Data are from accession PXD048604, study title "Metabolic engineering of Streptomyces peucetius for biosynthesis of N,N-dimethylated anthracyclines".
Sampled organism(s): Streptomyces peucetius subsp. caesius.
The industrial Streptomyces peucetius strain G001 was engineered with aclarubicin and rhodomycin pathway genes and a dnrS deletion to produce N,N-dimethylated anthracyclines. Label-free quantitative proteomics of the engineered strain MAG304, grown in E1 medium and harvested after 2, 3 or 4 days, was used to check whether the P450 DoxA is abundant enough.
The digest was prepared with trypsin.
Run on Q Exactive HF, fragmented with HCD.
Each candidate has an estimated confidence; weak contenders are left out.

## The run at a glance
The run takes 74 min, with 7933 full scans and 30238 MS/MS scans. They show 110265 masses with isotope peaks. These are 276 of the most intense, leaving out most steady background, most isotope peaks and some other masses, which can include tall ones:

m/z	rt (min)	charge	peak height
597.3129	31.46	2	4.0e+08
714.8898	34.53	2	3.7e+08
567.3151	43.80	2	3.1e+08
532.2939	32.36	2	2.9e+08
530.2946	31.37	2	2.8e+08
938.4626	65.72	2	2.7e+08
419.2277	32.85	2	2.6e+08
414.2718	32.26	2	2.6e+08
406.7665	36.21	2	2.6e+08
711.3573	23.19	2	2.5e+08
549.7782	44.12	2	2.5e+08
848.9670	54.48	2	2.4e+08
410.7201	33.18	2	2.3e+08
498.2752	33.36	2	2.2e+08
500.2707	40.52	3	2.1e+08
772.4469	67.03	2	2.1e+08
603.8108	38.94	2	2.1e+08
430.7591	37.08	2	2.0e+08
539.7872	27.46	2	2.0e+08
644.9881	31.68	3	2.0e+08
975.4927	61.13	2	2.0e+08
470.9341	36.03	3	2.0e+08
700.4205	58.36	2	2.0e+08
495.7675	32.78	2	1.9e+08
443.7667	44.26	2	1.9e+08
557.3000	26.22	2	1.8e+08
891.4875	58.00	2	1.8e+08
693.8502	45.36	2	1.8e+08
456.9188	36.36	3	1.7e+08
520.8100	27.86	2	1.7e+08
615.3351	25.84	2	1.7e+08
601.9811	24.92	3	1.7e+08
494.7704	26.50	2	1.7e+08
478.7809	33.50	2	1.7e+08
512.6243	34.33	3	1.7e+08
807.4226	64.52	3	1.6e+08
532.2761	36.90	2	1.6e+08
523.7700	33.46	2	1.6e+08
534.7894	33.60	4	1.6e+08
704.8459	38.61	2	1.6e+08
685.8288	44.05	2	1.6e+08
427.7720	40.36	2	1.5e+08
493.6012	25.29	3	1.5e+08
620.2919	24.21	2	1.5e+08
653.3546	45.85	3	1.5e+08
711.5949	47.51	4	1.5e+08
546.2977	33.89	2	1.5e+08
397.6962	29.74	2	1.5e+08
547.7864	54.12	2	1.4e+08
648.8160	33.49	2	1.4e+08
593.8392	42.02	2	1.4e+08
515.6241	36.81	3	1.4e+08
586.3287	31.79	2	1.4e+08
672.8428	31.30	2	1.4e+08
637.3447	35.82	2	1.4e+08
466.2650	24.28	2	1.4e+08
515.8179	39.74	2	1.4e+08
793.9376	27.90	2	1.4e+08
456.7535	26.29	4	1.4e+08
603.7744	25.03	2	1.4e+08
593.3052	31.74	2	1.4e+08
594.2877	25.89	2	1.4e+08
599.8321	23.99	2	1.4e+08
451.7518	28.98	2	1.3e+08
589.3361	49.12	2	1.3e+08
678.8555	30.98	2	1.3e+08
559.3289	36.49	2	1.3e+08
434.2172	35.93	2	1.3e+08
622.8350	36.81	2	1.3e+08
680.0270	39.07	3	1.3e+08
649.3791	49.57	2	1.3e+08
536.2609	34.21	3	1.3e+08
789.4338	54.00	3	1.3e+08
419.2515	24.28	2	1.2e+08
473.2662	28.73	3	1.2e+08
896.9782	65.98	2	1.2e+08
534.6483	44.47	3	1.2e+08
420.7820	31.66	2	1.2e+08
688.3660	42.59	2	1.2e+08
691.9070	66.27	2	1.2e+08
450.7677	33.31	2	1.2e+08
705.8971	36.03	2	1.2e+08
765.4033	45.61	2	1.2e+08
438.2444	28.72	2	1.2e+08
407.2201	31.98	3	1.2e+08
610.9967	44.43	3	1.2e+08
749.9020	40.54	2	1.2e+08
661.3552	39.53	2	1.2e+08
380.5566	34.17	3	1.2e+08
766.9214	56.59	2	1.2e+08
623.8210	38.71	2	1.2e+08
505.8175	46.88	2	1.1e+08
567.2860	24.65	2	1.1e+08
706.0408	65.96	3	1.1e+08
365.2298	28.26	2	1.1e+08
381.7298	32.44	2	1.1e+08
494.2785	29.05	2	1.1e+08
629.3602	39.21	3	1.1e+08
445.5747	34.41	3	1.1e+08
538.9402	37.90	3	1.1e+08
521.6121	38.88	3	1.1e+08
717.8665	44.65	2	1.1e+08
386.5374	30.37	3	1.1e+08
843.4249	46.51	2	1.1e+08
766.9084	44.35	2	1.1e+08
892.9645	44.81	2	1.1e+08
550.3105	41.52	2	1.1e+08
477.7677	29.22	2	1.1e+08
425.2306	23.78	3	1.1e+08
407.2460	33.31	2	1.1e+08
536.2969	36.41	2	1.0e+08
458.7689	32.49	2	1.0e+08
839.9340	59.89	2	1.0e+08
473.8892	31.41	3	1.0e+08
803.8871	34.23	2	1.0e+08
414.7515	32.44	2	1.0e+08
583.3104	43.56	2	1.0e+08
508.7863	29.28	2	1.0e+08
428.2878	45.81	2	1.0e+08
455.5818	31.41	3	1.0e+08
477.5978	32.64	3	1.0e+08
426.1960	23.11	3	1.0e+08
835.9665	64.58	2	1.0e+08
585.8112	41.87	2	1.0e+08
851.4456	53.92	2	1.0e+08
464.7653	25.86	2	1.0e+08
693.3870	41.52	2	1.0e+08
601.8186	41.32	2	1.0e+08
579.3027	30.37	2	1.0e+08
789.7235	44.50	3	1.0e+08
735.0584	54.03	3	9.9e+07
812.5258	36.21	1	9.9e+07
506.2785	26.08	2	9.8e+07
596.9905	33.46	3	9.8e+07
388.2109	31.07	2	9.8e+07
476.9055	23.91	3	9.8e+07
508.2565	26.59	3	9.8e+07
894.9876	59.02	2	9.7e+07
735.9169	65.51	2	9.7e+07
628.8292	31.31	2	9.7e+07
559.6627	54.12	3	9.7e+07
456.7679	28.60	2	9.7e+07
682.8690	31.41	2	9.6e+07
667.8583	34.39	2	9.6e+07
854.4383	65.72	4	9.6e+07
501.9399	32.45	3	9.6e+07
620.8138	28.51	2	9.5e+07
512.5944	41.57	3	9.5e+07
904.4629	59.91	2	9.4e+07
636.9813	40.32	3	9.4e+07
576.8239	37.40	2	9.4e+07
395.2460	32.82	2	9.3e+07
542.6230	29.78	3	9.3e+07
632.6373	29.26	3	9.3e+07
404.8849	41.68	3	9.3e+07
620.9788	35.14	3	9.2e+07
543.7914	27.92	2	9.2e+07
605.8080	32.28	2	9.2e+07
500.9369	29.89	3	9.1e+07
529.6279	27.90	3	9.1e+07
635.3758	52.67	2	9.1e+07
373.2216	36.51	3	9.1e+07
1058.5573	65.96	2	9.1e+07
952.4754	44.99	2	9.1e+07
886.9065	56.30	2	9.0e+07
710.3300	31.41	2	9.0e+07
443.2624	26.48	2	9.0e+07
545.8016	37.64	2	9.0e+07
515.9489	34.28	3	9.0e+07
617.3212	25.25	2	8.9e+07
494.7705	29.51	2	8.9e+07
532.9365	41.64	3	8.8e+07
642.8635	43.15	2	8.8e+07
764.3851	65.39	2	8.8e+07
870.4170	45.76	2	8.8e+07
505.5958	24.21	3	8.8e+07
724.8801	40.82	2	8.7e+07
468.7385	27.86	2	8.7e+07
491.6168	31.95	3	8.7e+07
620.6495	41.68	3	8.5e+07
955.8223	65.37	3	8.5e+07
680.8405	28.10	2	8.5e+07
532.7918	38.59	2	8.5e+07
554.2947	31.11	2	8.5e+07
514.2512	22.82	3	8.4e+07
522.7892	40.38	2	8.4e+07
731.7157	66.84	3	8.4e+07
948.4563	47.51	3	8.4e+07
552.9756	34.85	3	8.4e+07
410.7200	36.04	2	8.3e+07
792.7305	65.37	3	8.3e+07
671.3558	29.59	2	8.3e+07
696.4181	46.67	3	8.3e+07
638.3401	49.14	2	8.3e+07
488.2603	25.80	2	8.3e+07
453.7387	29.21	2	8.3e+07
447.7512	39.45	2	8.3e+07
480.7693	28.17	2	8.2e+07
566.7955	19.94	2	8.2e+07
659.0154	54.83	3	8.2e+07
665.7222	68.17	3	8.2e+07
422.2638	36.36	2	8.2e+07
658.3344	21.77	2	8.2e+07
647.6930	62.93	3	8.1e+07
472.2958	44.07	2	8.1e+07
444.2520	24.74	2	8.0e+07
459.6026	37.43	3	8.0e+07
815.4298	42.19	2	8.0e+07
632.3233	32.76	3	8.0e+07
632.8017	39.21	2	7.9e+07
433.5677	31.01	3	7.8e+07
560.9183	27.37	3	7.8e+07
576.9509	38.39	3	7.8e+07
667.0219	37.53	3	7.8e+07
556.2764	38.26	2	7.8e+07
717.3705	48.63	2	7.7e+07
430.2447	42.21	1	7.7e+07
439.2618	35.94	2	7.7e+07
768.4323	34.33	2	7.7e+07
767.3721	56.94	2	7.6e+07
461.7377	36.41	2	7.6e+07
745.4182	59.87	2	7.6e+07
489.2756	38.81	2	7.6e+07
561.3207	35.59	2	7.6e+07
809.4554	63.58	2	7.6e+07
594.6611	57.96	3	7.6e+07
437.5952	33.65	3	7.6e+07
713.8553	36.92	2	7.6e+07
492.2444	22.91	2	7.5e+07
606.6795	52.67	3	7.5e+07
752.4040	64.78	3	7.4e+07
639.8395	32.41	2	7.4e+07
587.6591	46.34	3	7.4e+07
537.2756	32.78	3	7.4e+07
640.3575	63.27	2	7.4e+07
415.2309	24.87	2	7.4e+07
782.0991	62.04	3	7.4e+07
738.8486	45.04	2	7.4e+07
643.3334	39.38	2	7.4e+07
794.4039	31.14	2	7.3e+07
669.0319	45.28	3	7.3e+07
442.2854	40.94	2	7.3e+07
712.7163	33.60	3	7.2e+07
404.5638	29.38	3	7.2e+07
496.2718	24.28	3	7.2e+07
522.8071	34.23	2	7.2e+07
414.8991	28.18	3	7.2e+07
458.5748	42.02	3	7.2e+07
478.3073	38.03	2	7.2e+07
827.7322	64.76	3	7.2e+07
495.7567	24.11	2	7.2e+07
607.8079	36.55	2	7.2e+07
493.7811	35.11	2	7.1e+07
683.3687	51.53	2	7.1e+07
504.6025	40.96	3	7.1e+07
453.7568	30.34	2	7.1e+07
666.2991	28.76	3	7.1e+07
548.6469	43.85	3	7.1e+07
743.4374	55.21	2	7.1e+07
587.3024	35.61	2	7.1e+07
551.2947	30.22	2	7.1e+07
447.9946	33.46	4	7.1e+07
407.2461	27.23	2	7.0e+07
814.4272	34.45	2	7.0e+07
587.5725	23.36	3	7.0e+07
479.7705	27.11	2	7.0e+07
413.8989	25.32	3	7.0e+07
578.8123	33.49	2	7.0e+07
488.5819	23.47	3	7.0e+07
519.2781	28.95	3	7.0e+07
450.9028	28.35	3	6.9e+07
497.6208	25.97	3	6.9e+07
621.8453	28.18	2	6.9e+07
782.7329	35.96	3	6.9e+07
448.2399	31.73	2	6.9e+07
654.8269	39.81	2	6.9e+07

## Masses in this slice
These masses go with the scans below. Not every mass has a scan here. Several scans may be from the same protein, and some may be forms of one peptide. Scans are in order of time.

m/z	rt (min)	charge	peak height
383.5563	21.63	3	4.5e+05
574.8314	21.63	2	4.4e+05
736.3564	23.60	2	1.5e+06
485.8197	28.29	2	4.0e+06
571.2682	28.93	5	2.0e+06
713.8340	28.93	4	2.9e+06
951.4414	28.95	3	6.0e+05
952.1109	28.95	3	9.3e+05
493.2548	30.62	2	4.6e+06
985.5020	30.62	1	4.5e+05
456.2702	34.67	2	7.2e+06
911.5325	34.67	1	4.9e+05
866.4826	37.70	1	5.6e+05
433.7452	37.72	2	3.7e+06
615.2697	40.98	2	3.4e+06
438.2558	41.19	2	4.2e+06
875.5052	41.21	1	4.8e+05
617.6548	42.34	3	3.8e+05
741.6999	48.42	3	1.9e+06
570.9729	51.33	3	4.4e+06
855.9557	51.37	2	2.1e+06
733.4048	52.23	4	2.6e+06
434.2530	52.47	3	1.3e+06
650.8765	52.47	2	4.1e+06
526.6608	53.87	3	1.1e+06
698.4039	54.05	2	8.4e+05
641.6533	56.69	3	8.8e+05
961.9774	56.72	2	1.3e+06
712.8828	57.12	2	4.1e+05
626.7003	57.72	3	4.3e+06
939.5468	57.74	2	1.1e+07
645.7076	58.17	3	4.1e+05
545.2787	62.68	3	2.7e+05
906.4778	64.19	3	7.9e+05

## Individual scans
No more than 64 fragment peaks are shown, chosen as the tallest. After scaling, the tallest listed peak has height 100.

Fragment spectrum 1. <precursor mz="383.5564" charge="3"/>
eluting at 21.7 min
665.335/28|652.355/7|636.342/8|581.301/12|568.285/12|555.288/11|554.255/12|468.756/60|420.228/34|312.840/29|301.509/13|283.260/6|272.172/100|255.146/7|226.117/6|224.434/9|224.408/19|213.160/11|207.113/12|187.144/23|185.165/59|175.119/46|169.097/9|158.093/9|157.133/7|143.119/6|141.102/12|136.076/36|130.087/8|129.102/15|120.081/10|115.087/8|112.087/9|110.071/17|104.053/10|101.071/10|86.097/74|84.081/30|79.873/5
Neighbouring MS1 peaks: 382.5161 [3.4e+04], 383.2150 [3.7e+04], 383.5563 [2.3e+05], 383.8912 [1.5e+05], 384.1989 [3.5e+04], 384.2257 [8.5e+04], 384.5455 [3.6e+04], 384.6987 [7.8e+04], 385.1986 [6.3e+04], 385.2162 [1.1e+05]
Suggested sequence: VLPAGRPGEPR, probability 0.99
Identified fragments: immonium L/I (86.10), immonium R-NH3 (112.09), int(PA-CO) (141.10), y1-NH3 (158.09), int(PA) (169.10), y1 (175.12), a2 (185.17), b2 (213.16), int(PAG) (226.12), y2-NH3 (255.15), y2 (272.17), y9^3 (312.84), y8^2 (420.23), y9^2 (468.76), y5 (555.29)

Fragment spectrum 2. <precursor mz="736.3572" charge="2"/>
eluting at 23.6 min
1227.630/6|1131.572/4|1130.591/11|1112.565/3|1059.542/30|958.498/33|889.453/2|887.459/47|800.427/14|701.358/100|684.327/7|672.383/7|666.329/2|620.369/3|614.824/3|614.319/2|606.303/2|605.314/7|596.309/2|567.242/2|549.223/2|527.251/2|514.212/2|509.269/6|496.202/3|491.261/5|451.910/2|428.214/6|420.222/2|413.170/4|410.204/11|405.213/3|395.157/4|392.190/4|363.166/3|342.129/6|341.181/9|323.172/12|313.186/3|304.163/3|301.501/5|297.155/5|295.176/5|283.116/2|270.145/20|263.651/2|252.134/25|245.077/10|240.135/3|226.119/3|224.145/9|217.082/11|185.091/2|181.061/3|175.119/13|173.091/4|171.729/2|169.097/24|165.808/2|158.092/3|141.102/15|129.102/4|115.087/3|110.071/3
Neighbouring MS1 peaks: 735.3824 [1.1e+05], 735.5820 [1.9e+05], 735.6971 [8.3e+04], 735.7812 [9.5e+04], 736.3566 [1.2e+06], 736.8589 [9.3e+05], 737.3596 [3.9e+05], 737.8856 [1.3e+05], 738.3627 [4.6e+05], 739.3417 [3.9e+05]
Suggested sequence: DEPATASVPAQTER, probability 0.99
Identified fragments: int(PA-CO) (141.10), y1-NH3 (158.09), int(PA) (169.10), int(AT) (173.09), y1 (175.12), a2 (217.08), b2 (245.08), int(PAT-H2O) (252.13), int(PAT) (270.15), int(PAQ) (297.16), y2 (304.16), int(PATA) (341.18), b3 (342.13), b4-H2O (395.16), y3 (405.21), b4 (413.17), int(PATAS) (428.21), b5-H2O (496.20), b5 (514.21), b6-H2O (567.24), y12-H2O^2 (605.31), y12^2 (614.32), y12^2 iso1 (614.82), y6-NH3 (684.33), y6 (701.36), y7 (800.43), y8 (887.46), y9 (958.50), y10 (1059.54), y11-H2O (1112.57), y11 (1130.59), y12 (1227.63)

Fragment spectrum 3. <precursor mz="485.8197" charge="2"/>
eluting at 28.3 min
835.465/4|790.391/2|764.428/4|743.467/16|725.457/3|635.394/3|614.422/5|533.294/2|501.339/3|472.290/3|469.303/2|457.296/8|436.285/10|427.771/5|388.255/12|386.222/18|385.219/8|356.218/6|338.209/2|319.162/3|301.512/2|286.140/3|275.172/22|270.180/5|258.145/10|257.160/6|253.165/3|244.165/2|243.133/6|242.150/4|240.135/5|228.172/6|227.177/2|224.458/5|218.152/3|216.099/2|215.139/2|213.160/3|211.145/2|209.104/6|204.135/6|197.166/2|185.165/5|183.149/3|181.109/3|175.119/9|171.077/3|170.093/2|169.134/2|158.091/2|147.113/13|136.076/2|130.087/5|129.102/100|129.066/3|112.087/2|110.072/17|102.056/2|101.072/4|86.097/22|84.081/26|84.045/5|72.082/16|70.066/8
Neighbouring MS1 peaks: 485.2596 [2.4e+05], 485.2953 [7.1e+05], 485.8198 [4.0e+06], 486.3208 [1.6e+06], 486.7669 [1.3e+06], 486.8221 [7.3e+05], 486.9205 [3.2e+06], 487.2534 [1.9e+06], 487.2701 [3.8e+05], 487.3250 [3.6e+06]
Suggested sequence: VKELILQK, probability 0.99
Identified fragments: immonium V (72.08), immonium E-H2O (84.05), immonium K-NH3 (84.08), immonium L/I (86.10), immonium Q (101.07), immonium E (102.06), y1-H2O (129.10), y1-NH3 (130.09), y1 (147.11), b2-NH3 (211.15), b2 (228.17), y2-H2O (257.16), y2-NH3 (258.15), y2 (275.17), int(ELI-H2O) (338.21), int(ELI) (356.22), y3 (388.26), y7-NH3^2 (427.77), y7^2 (436.29), int(ELIL) (469.30), y4 (501.34), y5 (614.42), y6-H2O (725.46), y6 (743.47)

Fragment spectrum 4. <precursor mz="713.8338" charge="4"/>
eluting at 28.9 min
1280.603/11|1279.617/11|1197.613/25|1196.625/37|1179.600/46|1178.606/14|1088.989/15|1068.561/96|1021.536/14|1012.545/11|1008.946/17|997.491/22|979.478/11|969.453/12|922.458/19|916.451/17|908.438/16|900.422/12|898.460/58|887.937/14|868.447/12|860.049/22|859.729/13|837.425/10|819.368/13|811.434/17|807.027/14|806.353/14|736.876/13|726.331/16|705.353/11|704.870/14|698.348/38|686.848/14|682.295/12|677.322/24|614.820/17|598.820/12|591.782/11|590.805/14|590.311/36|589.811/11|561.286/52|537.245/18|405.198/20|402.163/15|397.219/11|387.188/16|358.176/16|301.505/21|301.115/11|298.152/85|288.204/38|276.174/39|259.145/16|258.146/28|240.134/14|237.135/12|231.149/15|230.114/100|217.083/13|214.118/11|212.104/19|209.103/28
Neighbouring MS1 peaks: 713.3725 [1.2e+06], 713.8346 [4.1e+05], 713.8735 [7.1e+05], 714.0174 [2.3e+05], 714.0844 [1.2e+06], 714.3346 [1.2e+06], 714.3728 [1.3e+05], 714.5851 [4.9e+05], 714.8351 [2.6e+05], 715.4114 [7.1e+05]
Suggested sequence: FKGQDTPAAHESAC[+57.0215]HFAEEKDVVHAA, probability 0.90
Identified fragments: int(PAA) (240.13), b2-NH3 (259.15), b2 (276.17), y3 (298.15), int(GQD) (301.12), int(EEK) (387.19), y4 (397.22), int(GQDT) (402.16), b11^2 (591.78), b6 (677.32), b15^2 (819.37), y24^3 (859.73), y8 (868.45), y16^2 (900.42), b9 (916.45), y9-H2O (979.48), y9 (997.49), y11-H2O (1197.61)
Probable second peptide in the scan: TQQGLSLHGVEEK (2+), giving b2 (230.11), b3 (358.18), y3 (405.20), y5 (561.29), y6 (698.35), y7 (811.43), y8 (898.46), y11 (1196.63)

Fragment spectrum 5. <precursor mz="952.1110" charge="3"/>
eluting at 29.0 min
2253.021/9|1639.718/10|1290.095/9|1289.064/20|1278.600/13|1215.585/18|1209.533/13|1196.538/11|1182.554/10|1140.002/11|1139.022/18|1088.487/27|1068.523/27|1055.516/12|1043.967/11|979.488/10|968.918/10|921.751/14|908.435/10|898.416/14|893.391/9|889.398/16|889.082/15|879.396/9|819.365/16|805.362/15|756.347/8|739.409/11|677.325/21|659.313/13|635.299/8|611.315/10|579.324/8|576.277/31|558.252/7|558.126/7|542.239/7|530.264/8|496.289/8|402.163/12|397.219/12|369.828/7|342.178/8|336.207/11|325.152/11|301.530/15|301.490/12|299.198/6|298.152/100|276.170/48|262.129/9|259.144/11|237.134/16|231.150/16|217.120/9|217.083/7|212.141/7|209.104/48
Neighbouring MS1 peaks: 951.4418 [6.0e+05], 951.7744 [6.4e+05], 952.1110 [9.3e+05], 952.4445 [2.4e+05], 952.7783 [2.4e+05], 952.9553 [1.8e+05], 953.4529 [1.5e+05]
Suggested sequence: FKGQDTPAAHESAC[+57.0215]HFAEEKDVVHAA as its M+2 isotope, probability 0.99
Identified fragments: int(AH) (209.10), int(DT) (217.08), int(VH) (237.13), b2-NH3 (259.14), b2 (276.17), y3 (298.15), y4 (397.22), int(GQDT) (402.16), y5 (496.29), b5 (576.28), y6 (611.32), b12^2 (635.30), b6-H2O (659.31), b6 (677.33), y7 (739.41), b15^2 (819.37), y17^2 (968.92), y9-H2O (979.49), y10 (1068.52), y20^2 (1088.49), y21^2 (1139.02), b11 (1182.55), y22^2 (1196.54), y11 (1215.59), y24^2 (1289.06)

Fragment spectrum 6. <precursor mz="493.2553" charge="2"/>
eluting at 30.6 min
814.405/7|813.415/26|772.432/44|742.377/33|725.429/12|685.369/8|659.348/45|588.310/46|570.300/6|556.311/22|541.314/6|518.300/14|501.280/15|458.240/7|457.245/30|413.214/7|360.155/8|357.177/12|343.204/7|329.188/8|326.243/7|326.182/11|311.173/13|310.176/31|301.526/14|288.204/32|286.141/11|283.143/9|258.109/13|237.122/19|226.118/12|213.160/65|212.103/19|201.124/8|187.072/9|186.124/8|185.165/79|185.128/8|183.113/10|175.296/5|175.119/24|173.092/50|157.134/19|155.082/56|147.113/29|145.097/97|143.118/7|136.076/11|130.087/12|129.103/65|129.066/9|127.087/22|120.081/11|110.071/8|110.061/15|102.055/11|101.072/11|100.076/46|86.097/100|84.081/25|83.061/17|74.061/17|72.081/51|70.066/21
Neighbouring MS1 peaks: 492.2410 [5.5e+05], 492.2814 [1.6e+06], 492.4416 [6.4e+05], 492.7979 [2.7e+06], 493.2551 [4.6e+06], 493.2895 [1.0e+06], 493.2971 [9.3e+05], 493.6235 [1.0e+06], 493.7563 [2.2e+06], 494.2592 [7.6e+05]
Suggested sequence: ATAGEVFYK, probability 0.99
Identified fragments: immonium V (72.08), immonium T (74.06), immonium K-NH3 (84.08), immonium E (102.06), immonium F (120.08), y1-H2O (129.10), y1-NH3 (130.09), immonium Y (136.08), a2 (145.10), y1 (147.11), b2-H2O (155.08), b2 (173.09), b3-H2O (226.12), int(AGE) (258.11), b4-H2O (283.14), int(GEV) (286.14), y2 (310.18), int(AGEV) (357.18), y3 (457.25), y4 (556.31), y6 (742.38), y7 (813.42)

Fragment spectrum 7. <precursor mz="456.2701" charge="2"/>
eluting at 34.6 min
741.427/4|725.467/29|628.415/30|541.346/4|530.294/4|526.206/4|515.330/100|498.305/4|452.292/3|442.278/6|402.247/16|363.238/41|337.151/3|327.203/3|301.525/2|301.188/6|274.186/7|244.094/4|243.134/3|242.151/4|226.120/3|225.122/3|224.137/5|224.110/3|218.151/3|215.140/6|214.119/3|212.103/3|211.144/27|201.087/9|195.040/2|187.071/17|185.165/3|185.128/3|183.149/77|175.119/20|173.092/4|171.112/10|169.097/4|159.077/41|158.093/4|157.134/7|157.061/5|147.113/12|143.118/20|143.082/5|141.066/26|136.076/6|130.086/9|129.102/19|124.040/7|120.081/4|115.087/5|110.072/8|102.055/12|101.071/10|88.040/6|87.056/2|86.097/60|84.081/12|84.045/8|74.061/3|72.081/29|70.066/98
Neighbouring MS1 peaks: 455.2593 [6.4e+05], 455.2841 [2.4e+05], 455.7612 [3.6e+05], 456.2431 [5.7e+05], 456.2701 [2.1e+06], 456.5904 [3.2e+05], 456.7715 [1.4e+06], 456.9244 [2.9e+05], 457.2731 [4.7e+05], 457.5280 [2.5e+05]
Suggested sequence: GEPILQVR, probability 0.99
Identified fragments: immonium P (70.07), immonium V (72.08), immonium E-H2O (84.05), immonium L/I (86.10), immonium Q (101.07), immonium E (102.06), y1-NH3 (158.09), a2 (159.08), y1 (175.12), int(PI-CO) (183.15), b2 (187.07), int(PI) (211.14), int(LQ) (242.15), y2 (274.19), y6^2 (363.24), y3 (402.25), y4-NH3 (498.31), y4 (515.33), y5 (628.42), y6 (725.47)

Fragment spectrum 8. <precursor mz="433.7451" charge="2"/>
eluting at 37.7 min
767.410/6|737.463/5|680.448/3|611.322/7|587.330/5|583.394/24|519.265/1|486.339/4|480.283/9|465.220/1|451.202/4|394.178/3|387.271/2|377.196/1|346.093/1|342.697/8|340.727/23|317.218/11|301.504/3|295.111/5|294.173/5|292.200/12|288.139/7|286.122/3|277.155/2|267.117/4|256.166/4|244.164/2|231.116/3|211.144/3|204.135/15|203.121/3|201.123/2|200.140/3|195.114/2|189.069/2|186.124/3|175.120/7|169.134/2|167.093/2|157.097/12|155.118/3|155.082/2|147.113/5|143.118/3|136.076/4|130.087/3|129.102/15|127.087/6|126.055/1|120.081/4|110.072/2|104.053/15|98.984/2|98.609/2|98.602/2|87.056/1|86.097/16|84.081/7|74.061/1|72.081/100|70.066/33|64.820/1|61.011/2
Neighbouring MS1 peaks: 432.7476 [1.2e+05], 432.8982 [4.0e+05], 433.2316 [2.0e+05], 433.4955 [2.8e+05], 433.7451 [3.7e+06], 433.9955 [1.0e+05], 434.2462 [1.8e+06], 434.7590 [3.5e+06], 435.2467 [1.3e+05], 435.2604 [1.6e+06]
Suggested sequence: VGVMYLGK, probability 0.99
Identified fragments: immonium V (72.08), immonium K-NH3 (84.08), immonium L/I (86.10), immonium M (104.05), a2 (129.10), y1-NH3 (130.09), immonium Y (136.08), y1 (147.11), b2 (157.10), y2-H2O (186.12), int(VM-CO) (203.12), y2 (204.14), int(VM) (231.12), b3 (256.17), int(MY-CO) (267.12), int(YL) (277.16), int(GVM) (288.14), int(MY) (295.11), y3 (317.22), int(VMY) (394.18), int(GVMY) (451.20), int(MYLG) (465.22), y4 (480.28), y5 (611.32), y7 (767.41)

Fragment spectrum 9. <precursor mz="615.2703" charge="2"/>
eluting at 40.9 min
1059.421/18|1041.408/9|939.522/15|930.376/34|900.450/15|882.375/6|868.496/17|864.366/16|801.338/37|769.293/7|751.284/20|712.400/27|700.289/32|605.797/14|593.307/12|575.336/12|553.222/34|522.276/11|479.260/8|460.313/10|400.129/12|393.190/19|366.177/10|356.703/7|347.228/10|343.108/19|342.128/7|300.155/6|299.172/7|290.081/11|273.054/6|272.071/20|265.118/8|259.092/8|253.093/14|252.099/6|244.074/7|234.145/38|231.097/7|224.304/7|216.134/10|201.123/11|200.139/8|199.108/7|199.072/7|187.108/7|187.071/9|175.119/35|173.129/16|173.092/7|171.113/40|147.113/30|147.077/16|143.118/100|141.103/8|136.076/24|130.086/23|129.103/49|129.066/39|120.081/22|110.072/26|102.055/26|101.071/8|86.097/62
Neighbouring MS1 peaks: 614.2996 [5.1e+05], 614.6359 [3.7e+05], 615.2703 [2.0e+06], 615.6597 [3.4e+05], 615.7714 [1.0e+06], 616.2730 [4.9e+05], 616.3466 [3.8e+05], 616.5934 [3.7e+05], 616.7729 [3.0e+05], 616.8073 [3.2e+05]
Suggested sequence: no reliable match

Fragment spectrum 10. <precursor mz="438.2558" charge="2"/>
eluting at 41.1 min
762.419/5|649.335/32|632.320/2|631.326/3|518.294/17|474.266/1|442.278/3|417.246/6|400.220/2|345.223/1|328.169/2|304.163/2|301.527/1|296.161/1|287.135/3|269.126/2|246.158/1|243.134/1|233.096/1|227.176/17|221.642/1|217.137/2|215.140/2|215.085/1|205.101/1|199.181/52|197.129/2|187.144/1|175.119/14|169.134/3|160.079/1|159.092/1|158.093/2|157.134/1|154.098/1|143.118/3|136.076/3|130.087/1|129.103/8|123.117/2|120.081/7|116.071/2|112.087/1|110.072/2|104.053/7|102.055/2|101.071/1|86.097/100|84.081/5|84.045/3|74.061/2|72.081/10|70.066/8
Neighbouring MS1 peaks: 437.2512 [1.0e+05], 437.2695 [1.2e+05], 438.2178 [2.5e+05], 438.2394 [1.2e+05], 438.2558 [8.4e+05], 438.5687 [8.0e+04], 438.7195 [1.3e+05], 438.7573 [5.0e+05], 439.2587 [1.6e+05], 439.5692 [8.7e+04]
Suggested sequence: LLMTLER, probability 0.99
Identified fragments: immonium T (74.06), immonium E-H2O (84.05), immonium L/I (86.10), immonium E (102.06), immonium M (104.05), immonium R-NH3 (112.09), y1-NH3 (158.09), y1 (175.12), int(TL-CO) (187.14), int(TL-H2O) (197.13), a2 (199.18), int(MT-CO) (205.10), int(MT-H2O) (215.09), int(TL) (215.14), b2 (227.18), int(MT) (233.10), int(LE) (243.13), y2-NH3 (287.14), y2 (304.16), y3-NH3 (400.22), y3 (417.25), y4 (518.29), y5-H2O (631.33), y5 (649.34), y6 (762.42)

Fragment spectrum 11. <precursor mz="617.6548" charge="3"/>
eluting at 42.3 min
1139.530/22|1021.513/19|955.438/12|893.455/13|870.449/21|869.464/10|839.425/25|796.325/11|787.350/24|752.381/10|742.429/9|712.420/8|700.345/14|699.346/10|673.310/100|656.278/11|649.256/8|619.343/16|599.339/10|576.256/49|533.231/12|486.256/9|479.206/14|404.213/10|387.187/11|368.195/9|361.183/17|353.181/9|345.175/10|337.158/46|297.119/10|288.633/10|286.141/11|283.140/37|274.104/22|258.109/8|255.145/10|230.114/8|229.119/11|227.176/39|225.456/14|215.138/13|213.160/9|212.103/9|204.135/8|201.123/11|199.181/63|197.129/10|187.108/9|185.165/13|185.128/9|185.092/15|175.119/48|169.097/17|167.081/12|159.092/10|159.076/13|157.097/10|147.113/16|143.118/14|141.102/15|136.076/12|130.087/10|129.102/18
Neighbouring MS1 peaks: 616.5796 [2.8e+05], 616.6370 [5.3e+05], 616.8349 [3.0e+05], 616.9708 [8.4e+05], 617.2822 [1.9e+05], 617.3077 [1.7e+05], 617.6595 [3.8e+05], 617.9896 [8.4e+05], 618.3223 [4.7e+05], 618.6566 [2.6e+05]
Suggested sequence: IILTGDVPSPANPPSGC[+57.0215]R, probability 0.90
Identified fragments: int(PA-CO) (141.10), int(PS-CO) (157.10), int(TG) (159.08), int(PS-H2O) (167.08), int(PA) (169.10), y1 (175.12), int(PS) (185.09), int(VP) (197.13), a2 (199.18), int(NP) (212.10), int(LT) (215.14), b2 (227.18), int(TGD) (274.10), int(PAN) (283.14), y5^2 (288.63), y6^2 (337.16), int(PSPA) (353.18), int(LTGD) (387.19), y4 (479.21), y5 (576.26), y6-NH3 (656.28), y6 (673.31), b7 (712.42), y7 (787.35), y9 (955.44), y11 (1139.53)

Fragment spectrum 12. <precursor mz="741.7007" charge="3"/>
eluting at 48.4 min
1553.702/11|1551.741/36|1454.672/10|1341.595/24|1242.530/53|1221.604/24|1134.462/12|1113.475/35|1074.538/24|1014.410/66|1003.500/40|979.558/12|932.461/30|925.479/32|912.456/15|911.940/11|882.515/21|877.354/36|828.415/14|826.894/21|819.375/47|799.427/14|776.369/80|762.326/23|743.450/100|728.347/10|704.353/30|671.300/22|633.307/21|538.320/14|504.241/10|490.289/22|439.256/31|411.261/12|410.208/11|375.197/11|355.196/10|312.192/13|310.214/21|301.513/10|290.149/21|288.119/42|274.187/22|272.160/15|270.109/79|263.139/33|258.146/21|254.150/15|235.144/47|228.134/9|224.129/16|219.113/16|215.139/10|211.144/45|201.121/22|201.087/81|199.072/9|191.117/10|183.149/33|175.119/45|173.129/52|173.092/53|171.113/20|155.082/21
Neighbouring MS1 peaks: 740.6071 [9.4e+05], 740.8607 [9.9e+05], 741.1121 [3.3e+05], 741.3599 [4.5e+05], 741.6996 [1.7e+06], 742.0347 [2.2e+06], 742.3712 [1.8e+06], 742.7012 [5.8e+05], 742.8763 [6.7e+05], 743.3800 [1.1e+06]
Suggested sequence: AESIGLTPLVEVHDEEEAER, probability 0.99
Identified fragments: int(IG) (171.11), a2 (173.09), y1 (175.12), int(PL-CO) (183.15), b2 (201.09), int(PL) (211.14), int(LT) (215.14), int(GLT-H2O) (254.15), int(SIG) (258.15), b3-H2O (270.11), int(GLT) (272.16), b3 (288.12), int(PLV) (310.21), int(LTP) (312.19), y3 (375.20), int(TPLV) (411.26), int(PLVE) (439.26), y4 (504.24), int(PLVEV) (538.32), y11^2 (671.30), y6 (762.33), y13^2 (776.37), y14^2 (826.89), y7 (877.35), y16^2 (911.94), y18-NH3^2 (1003.50), y8 (1014.41), y9 (1113.48), y10 (1242.53), y11 (1341.60), y12 (1454.67), y13 (1551.74)

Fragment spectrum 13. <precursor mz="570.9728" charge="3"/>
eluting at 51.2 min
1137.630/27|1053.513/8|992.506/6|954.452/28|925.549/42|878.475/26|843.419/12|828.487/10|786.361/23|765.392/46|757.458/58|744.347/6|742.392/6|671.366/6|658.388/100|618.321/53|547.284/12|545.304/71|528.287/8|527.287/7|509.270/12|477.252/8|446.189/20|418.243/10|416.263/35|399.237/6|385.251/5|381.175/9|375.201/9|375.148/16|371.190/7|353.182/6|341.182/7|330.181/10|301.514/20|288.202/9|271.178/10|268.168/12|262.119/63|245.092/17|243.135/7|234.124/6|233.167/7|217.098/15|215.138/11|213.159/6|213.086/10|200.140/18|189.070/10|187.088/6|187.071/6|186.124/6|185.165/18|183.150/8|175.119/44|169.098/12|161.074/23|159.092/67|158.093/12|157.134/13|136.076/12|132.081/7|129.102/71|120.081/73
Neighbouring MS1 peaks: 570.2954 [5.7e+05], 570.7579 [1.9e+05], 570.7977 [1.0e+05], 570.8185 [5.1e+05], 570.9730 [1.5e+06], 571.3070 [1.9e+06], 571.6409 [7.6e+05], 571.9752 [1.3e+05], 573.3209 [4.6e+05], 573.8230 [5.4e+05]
Suggested sequence: GMWAKPDPAVLEQLR, probability 0.99
Identified fragments: y1-NH3 (158.09), immonium W (159.09), a2 (161.07), int(PA) (169.10), y1 (175.12), int(VL-CO) (185.17), b2 (189.07), int(AK) (200.14), int(PD) (213.09), int(VL) (213.16), int(LE-CO) (215.14), int(LE) (243.14), int(PAV) (268.17), y2-NH3 (271.18), y2 (288.20), int(KPD) (341.18), b3 (375.15), int(PDPA) (381.18), y3-NH3 (399.24), y3 (416.26), b4 (446.19), y4 (545.30), y5 (658.39), y6 (757.46), b7 (786.36), y7 (828.49), y8 (925.55), b9 (954.45), b10 (1053.51), y10 (1137.63)
Probable second peptide in the scan: FNLFAEAATR (2+), giving b2 (262.12), b3 (375.20), y4 (418.24), y5 (547.28), y6 (618.32), y7 (765.39), y8 (878.48)

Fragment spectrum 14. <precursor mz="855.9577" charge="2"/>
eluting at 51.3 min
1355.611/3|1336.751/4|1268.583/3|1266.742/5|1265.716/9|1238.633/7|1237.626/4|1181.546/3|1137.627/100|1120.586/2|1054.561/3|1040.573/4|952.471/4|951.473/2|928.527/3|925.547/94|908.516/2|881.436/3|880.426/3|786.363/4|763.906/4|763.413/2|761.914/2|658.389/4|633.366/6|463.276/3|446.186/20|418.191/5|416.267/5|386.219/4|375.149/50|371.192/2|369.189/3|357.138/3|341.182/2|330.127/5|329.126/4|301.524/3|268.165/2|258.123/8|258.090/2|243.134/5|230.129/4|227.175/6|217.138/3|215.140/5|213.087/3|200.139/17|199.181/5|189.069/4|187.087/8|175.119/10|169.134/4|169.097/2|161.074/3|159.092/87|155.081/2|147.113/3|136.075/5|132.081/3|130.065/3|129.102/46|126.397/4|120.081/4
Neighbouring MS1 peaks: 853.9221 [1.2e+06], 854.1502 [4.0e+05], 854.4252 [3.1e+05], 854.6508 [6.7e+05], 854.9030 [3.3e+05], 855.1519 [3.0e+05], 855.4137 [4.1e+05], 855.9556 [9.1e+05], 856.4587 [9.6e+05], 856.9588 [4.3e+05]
Same neutral mass as scan 13, at another charge and at about the same time. The peaks in common include that scan's b3, b4, b7, y1, y3, y5, y8 and y10.
Suggested sequence: GMWAKPDPAVLEQLR, probability 0.99
Identified fragments: immonium W (159.09), a2 (161.07), int(PA) (169.10), y1 (175.12), b2 (189.07), int(AK) (200.14), int(PD) (213.09), int(LE-CO) (215.14), int(WA-CO) (230.13), int(LE) (243.13), int(WA) (258.12), int(PAV) (268.17), int(KPD) (341.18), b3-H2O (357.14), int(LEQ) (371.19), b3 (375.15), int(WAK) (386.22), y3 (416.27), a4 (418.19), b4 (446.19), y8^2 (463.28), y11^2 (633.37), y5 (658.39), y13^2 (761.91), b7 (786.36), y8-NH3 (908.52), y8 (925.55), y9 (1040.57), y10 (1137.63), y11 (1265.72), y12 (1336.75)

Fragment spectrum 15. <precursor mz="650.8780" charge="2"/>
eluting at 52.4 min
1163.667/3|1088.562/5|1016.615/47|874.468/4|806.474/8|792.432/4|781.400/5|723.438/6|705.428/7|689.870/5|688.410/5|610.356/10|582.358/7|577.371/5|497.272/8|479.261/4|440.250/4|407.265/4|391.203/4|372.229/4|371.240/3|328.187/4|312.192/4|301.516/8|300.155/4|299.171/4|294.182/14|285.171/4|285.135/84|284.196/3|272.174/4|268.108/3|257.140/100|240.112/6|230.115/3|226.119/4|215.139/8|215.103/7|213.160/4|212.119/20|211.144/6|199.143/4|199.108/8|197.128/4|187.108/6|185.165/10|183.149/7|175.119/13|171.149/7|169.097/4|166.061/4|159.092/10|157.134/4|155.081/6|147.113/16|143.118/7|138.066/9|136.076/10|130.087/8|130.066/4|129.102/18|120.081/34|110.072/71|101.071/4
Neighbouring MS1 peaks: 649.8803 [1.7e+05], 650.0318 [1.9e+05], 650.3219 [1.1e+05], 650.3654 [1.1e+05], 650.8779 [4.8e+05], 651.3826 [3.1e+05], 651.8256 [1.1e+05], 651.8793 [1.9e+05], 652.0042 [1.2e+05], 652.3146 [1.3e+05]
Suggested sequence: HFPLTQGILFK, probability 0.99
Identified fragments: immonium Q (101.07), immonium H (110.07), immonium F (120.08), y1-H2O (129.10), y1-NH3 (130.09), y1 (147.11), int(PL-CO) (183.15), int(LT-H2O) (197.13), int(PL) (211.14), int(LT) (215.14), int(TQ) (230.12), a2 (257.14), int(GIL) (284.20), b2 (285.14), y2 (294.18), int(QGI) (299.17), int(PLT) (312.19), b7^2 (391.20), y3 (407.27), int(PLTQ) (440.25), int(PLTQG) (497.27), y5 (577.37), int(PLTQGI) (610.36), y6-NH3 (688.41), y6 (705.43), b7 (781.40), y7 (806.47), y9 (1016.62)

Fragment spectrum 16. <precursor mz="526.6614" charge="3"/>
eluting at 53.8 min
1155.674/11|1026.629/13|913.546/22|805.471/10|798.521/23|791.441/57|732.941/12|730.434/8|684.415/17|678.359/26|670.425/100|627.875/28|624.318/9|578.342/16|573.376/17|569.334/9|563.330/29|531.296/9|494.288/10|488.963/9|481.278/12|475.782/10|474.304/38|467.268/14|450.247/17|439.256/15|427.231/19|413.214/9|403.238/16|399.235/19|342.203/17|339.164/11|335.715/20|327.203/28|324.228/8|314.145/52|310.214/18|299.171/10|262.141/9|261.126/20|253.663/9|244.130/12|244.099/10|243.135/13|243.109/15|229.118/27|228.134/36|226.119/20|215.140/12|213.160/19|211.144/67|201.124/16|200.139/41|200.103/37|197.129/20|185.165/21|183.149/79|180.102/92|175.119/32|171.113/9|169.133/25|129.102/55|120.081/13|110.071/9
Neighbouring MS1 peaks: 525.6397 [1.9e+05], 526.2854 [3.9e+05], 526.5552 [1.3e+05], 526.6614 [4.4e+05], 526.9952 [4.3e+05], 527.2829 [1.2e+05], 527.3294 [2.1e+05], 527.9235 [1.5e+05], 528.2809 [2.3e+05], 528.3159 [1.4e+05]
Suggested sequence: LPLVELDKPVSVLR, probability 0.99
Identified fragments: y1 (175.12), a2 (183.15), b2 (211.14), int(PLV) (310.21), b3 (324.23), y6-NH3^2 (327.20), y6^2 (335.72), int(LVE) (342.20), int(PLVE) (439.26), y4 (474.30), y13^3 (488.96), y10-H2O^2 (569.33), y5 (573.38), y10^2 (578.34), y11^2 (627.88), y6 (670.43), y12^2 (684.42), y13^2 (732.94), y7 (798.52), y8 (913.55), y9 (1026.63), y10 (1155.67)

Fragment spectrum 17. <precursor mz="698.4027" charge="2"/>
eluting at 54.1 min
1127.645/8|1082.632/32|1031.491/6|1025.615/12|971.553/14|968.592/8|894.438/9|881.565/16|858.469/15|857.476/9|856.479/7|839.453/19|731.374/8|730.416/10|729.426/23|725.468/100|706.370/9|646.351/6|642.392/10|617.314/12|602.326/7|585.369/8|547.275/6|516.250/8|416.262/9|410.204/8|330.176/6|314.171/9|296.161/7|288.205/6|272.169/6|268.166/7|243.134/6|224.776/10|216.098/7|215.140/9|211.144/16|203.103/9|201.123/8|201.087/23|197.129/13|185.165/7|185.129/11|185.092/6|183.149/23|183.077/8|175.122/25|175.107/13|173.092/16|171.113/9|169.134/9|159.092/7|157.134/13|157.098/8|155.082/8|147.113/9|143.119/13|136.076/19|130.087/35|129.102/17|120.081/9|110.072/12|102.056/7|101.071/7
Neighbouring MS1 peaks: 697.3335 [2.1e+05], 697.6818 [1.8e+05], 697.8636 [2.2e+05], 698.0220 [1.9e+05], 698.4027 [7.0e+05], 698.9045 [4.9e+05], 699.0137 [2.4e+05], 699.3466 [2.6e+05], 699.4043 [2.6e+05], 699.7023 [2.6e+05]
Suggested sequence: EALGGSGVPVLGALR, probability 0.99
Identified fragments: a1 (102.06), a2 (173.09), y1 (175.12), b2-H2O (183.08), b2 (201.09), y2 (288.21), b3-H2O (296.16), b3 (314.17), b5-H2O (410.20), y4 (416.26), y7 (725.47), y9 (881.57), y10 (968.59), y11 (1025.62), y12 (1082.63)

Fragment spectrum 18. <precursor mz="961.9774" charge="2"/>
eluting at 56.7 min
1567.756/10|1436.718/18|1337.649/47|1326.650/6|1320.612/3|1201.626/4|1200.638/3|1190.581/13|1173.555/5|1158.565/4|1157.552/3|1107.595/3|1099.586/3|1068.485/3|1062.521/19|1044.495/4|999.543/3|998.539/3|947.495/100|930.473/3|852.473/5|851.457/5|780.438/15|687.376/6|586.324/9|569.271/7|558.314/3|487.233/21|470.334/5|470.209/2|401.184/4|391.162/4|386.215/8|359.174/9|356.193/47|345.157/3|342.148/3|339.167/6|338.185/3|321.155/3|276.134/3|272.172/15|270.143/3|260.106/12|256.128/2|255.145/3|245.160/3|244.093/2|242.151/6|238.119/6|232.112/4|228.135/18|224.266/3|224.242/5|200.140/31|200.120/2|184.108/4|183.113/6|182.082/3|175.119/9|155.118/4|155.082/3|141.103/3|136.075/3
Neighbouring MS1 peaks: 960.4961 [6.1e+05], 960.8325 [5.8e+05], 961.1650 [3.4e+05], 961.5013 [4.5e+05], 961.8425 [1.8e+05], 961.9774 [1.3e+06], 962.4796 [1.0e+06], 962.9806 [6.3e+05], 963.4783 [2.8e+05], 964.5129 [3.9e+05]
Suggested sequence: NIQMVFQDPYTSLNPR, probability 0.99
Identified fragments: immonium Y (136.08), y1 (175.12), a2 (200.14), b2 (228.14), int(QM-CO) (232.11), int(IQ) (242.15), int(QD) (244.09), y2-NH3 (255.15), int(QM) (260.11), y2 (272.17), int(FQ) (276.13), b3-H2O (338.19), b3-NH3 (339.17), b3 (356.19), int(QMV) (359.17), y3 (386.22), int(FQD) (391.16), b4-NH3 (470.21), b4 (487.23), b5-NH3 (569.27), y6 (687.38), y8-NH3 (930.47), y8 (947.50), y9 (1062.52), y10-NH3 (1173.56), y10 (1190.58), y11 (1337.65), y12 (1436.72), y13 (1567.76)

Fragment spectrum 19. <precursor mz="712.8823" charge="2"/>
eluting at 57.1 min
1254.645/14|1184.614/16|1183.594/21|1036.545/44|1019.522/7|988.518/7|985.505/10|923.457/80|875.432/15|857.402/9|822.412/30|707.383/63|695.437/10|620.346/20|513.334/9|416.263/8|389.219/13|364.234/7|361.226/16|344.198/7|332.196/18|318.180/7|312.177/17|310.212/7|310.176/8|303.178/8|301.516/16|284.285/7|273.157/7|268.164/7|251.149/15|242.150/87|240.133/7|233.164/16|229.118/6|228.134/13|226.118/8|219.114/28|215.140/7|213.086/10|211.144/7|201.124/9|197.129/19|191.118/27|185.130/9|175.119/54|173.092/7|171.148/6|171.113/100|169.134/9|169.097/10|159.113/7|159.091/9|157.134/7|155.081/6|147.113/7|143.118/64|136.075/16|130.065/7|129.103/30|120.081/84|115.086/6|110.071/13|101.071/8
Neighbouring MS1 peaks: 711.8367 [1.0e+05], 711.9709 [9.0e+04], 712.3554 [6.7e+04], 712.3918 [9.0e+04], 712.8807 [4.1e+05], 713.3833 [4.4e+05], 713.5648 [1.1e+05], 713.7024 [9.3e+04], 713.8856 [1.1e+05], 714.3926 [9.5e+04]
Suggested sequence: AVAFLTDSGFLQR, probability 0.99
Identified fragments: immonium Q (101.07), immonium F (120.08), a2 (143.12), b2 (171.11), y1 (175.12), int(AF-CO) (191.12), int(LT-H2O) (197.13), int(LT) (215.14), int(AF) (219.11), b3 (242.15), y2 (303.18), int(VAF) (318.18), int(AFL) (332.20), a4 (361.23), b4 (389.22), y3 (416.26), y5 (620.35), y6 (707.38), y7 (822.41), y8 (923.46), y9-NH3 (1019.52), y9 (1036.55), y11 (1254.65)

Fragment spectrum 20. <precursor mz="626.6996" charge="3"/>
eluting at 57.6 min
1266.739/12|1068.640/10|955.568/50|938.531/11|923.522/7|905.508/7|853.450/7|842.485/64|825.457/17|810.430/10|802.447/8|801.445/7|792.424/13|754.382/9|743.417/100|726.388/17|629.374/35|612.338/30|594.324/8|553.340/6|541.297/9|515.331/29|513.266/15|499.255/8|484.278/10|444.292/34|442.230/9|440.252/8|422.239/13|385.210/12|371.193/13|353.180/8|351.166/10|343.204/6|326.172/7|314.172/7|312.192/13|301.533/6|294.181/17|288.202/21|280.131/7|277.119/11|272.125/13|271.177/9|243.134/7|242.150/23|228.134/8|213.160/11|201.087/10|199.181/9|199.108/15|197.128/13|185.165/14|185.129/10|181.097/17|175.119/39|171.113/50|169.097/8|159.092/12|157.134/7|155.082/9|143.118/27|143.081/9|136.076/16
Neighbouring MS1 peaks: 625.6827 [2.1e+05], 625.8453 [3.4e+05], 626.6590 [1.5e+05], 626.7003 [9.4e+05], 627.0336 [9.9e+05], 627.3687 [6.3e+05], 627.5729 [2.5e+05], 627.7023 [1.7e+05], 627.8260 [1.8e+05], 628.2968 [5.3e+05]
Suggested sequence: VAAELGAPTILVNNAGVLR, probability 0.99
Identified fragments: int(AA) (143.08), a2 (143.12), int(AP) (169.10), b2 (171.11), y1 (175.12), int(PT-H2O) (181.10), int(LV-CO) (185.17), int(PT) (199.11), int(AE) (201.09), int(LV) (213.16), int(AGV) (228.13), b3 (242.15), int(EL) (243.13), y2-NH3 (271.18), int(AAE) (272.13), y2 (288.20), int(PTI-H2O) (294.18), int(PTI) (312.19), int(AEL) (314.17), b4-H2O (353.18), b4 (371.19), int(AAEL) (385.21), y4 (444.29), b5 (484.28), y5 (515.33), b6 (541.30), b7-H2O (594.32), b7 (612.34), y6 (629.37), y7-NH3 (726.39), y7 (743.42), b9-H2O (792.42), b9 (810.43), y8-NH3 (825.46), y8 (842.49), b10-H2O (905.51), b10 (923.52), y9-NH3 (938.53), y9 (955.57)

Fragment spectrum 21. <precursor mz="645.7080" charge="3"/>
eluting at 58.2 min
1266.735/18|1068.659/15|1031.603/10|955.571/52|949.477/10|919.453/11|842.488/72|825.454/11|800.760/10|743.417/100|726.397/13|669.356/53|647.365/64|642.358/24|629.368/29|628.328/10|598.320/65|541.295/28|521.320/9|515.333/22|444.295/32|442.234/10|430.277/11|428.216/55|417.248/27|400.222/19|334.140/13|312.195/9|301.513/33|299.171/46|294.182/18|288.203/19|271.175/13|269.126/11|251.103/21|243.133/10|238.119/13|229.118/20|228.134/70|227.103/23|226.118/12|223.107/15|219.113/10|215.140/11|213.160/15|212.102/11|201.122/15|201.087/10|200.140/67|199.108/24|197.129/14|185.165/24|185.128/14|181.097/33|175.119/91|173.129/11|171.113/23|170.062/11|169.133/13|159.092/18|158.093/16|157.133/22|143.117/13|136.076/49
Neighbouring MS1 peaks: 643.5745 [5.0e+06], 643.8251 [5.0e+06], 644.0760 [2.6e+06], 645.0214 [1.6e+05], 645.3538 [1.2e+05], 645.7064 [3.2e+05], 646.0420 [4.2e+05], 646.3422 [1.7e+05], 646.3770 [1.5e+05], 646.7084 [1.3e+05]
Against scan 20, this peptide measures about 57.03 Da heavier. The peaks in common include scan 20's y1, y2, y4, y5, y6, y7, y8 and y9. Shifted by that mass: scan 20's b2 to 228.13, b3 to 299.17, b4 to 428.22, b5 to 541.30, b6 to 598.32.
Suggested sequence: [+57.0215]-VAAELGAPTILVNNAGVLR, probability 0.75
Identified fragments: int(LG-CO) (143.12), y1-NH3 (158.09), int(LG) (171.11), y1 (175.12), int(PT-H2O) (181.10), int(LV-CO) (185.17), int(TI-H2O) (197.13), int(PT) (199.11), a2 (200.14), int(AE) (201.09), int(LV) (213.16), int(TI) (215.14), int(GAP) (226.12), b2 (228.13), int(EL) (243.13), a3 (271.18), y2 (288.20), b3 (299.17), a4 (400.22), b4 (428.22), y4 (444.30), y5 (515.33), b5 (541.30), b6 (598.32), y6 (629.37), b7 (669.36), y7-NH3 (726.40), y7 (743.42), y8-NH3 (825.45), y8 (842.49), y9 (955.57), y10 (1068.66), y12 (1266.74)

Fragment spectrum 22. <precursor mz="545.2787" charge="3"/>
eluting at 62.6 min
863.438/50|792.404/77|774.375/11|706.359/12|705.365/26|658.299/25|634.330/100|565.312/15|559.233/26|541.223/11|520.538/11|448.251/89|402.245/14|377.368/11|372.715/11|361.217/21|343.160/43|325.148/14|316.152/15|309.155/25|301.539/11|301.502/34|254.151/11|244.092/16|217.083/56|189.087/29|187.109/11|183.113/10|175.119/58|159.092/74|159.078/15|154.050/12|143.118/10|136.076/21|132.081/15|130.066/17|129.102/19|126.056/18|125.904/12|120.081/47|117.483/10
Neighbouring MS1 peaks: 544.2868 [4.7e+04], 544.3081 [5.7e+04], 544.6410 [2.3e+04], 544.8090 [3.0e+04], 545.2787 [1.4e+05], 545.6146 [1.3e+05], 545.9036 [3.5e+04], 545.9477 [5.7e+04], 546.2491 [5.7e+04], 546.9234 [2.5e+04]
Suggested sequence: SEVQDVIASAWSSVR, probability 0.99
Identified fragments: int(AS) (159.08), immonium W (159.09), y1 (175.12), int(SV) (187.11), a2 (189.09), b2 (217.08), int(QD) (244.09), y5-NH3^2 (309.16), b3 (316.15), int(VQD) (343.16), y3 (361.22), y4 (448.25), b5-H2O (541.22), b5 (559.23), y5 (634.33), b6 (658.30), y6 (705.37), y7-H2O (774.38), y7 (792.40), y8 (863.44)

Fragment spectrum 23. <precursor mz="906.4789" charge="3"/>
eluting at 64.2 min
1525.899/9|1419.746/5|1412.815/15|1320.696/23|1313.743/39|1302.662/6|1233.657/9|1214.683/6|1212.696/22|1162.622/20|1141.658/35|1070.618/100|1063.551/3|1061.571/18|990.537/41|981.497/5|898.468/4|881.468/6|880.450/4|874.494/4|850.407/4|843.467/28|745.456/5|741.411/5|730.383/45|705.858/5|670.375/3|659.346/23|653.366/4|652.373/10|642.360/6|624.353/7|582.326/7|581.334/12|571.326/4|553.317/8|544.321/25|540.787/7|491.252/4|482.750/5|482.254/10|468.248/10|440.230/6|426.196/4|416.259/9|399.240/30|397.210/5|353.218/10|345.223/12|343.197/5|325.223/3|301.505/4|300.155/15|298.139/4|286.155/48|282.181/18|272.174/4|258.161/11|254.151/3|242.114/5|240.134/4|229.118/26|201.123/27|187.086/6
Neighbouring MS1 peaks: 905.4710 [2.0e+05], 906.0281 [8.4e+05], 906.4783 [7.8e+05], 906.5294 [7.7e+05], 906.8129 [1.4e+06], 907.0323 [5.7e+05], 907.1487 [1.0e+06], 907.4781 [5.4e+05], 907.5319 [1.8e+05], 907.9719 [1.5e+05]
Suggested sequence: DLAPALATGASGATTVSATAFLADQAGIR, probability 0.99
Identified fragments: a2 (201.12), b2 (229.12), int(APA) (240.13), int(LAP) (282.18), b3 (300.16), int(LATG) (343.20), y3 (345.22), int(LAPA) (353.22), b4 (397.21), y4-NH3 (399.24), y4 (416.26), b5 (468.25), y5 (544.32), b6 (581.33), b7 (652.37), y6 (659.35), y7 (730.38), y8 (843.47), b10 (881.47), y9 (990.54), y10 (1061.57), y11 (1162.62), y12 (1233.66), y13-H2O (1302.66), y13 (1320.70), y14 (1419.75)
Probable second peptide in the scan: VWLVTAAPVETATIIAR (2+), giving b2 (286.16), y7 (745.46), y8 (874.49), y10 (1070.62), y11 (1141.66), y12 (1212.70), y13 (1313.74), y14 (1412.82), y15 (1525.90)

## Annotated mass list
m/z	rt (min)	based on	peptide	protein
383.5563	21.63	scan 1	VLPAGRPGEPR	-
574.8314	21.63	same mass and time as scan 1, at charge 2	VLPAGRPGEPR	-
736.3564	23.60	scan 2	DEPATASVPAQTER	-
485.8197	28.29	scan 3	VKELILQK	-
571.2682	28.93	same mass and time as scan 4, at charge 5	FKGQDTPAAHESAC[+57.0215]HFAEEKDVVHAA	Dipeptide ABC transporter ATP-binding protein (A0ABY6IE24)
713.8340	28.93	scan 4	FKGQDTPAAHESAC[+57.0215]HFAEEKDVVHAA	Dipeptide ABC transporter ATP-binding protein (A0ABY6IE24)
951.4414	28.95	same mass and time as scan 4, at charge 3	FKGQDTPAAHESAC[+57.0215]HFAEEKDVVHAA	Dipeptide ABC transporter ATP-binding protein (A0ABY6IE24)
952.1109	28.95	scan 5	FKGQDTPAAHESAC[+57.0215]HFAEEKDVVHAA as its M+2 isotope	Dipeptide ABC transporter ATP-binding protein (A0ABY6IE24)
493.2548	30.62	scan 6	ATAGEVFYK	Dipeptide ABC transporter ATP-binding protein (A0ABY6IE24)
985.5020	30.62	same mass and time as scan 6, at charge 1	ATAGEVFYK	Dipeptide ABC transporter ATP-binding protein (A0ABY6IE24)
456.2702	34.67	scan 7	GEPILQVR	Dipeptide ABC transporter ATP-binding protein (A0ABY6IE24)
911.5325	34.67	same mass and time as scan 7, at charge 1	GEPILQVR	Dipeptide ABC transporter ATP-binding protein (A0ABY6IE24)
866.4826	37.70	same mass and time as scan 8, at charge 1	VGVMYLGK	Dipeptide ABC transporter ATP-binding protein (A0ABY6IE24)
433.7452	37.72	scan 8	VGVMYLGK	Dipeptide ABC transporter ATP-binding protein (A0ABY6IE24)
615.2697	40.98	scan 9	unknown	-
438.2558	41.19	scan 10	LLMTLER	Dipeptide ABC transporter ATP-binding protein (A0ABY6IE24)
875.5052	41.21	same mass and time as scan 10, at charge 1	LLMTLER	Dipeptide ABC transporter ATP-binding protein (A0ABY6IE24)
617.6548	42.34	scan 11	IILTGDVPSPANPPSGC[+57.0215]R	Dipeptide ABC transporter ATP-binding protein (A0ABY6IE24)
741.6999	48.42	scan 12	AESIGLTPLVEVHDEEEAER	-
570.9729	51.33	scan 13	GMWAKPDPAVLEQLR	-
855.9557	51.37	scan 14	GMWAKPDPAVLEQLR	-
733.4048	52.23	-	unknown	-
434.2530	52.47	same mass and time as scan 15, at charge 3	HFPLTQGILFK	Dipeptide ABC transporter ATP-binding protein (A0ABY6IE24)
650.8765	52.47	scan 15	HFPLTQGILFK	Dipeptide ABC transporter ATP-binding protein (A0ABY6IE24)
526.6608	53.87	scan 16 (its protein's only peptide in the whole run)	LPLVELDKPVSVLR	Class I SAM-dependent RNA methyltransferase (A0ABY6IFI4) (rests on one peptide)
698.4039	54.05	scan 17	EALGGSGVPVLGALR	-
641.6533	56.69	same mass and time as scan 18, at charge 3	NIQMVFQDPYTSLNPR	Dipeptide ABC transporter ATP-binding protein (A0ABY6IE24)
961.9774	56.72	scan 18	NIQMVFQDPYTSLNPR	Dipeptide ABC transporter ATP-binding protein (A0ABY6IE24)
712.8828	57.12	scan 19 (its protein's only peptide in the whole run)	AVAFLTDSGFLQR	Uncharacterized protein (A0ABY6I205) (rests on one peptide)
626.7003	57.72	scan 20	VAAELGAPTILVNNAGVLR	-
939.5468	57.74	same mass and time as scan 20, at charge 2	VAAELGAPTILVNNAGVLR	-
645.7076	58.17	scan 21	[+57.0215]-VAAELGAPTILVNNAGVLR (uncertain)	-
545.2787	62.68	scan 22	SEVQDVIASAWSSVR	-
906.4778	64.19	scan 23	DLAPALATGASGATTVSATAFLADQAGIR	-

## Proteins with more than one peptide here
- Scans 4, 5, 6, 7, 8, 10, 11, 15 and 18: 8 peptides of Dipeptide ABC transporter ATP-binding protein (OGH68_23890, A0ABY6IE24). These scans cover residues 42-49, 54-64, 102-117, 135-150, 268-275, 315-332 and 357-382 of its 382 residues.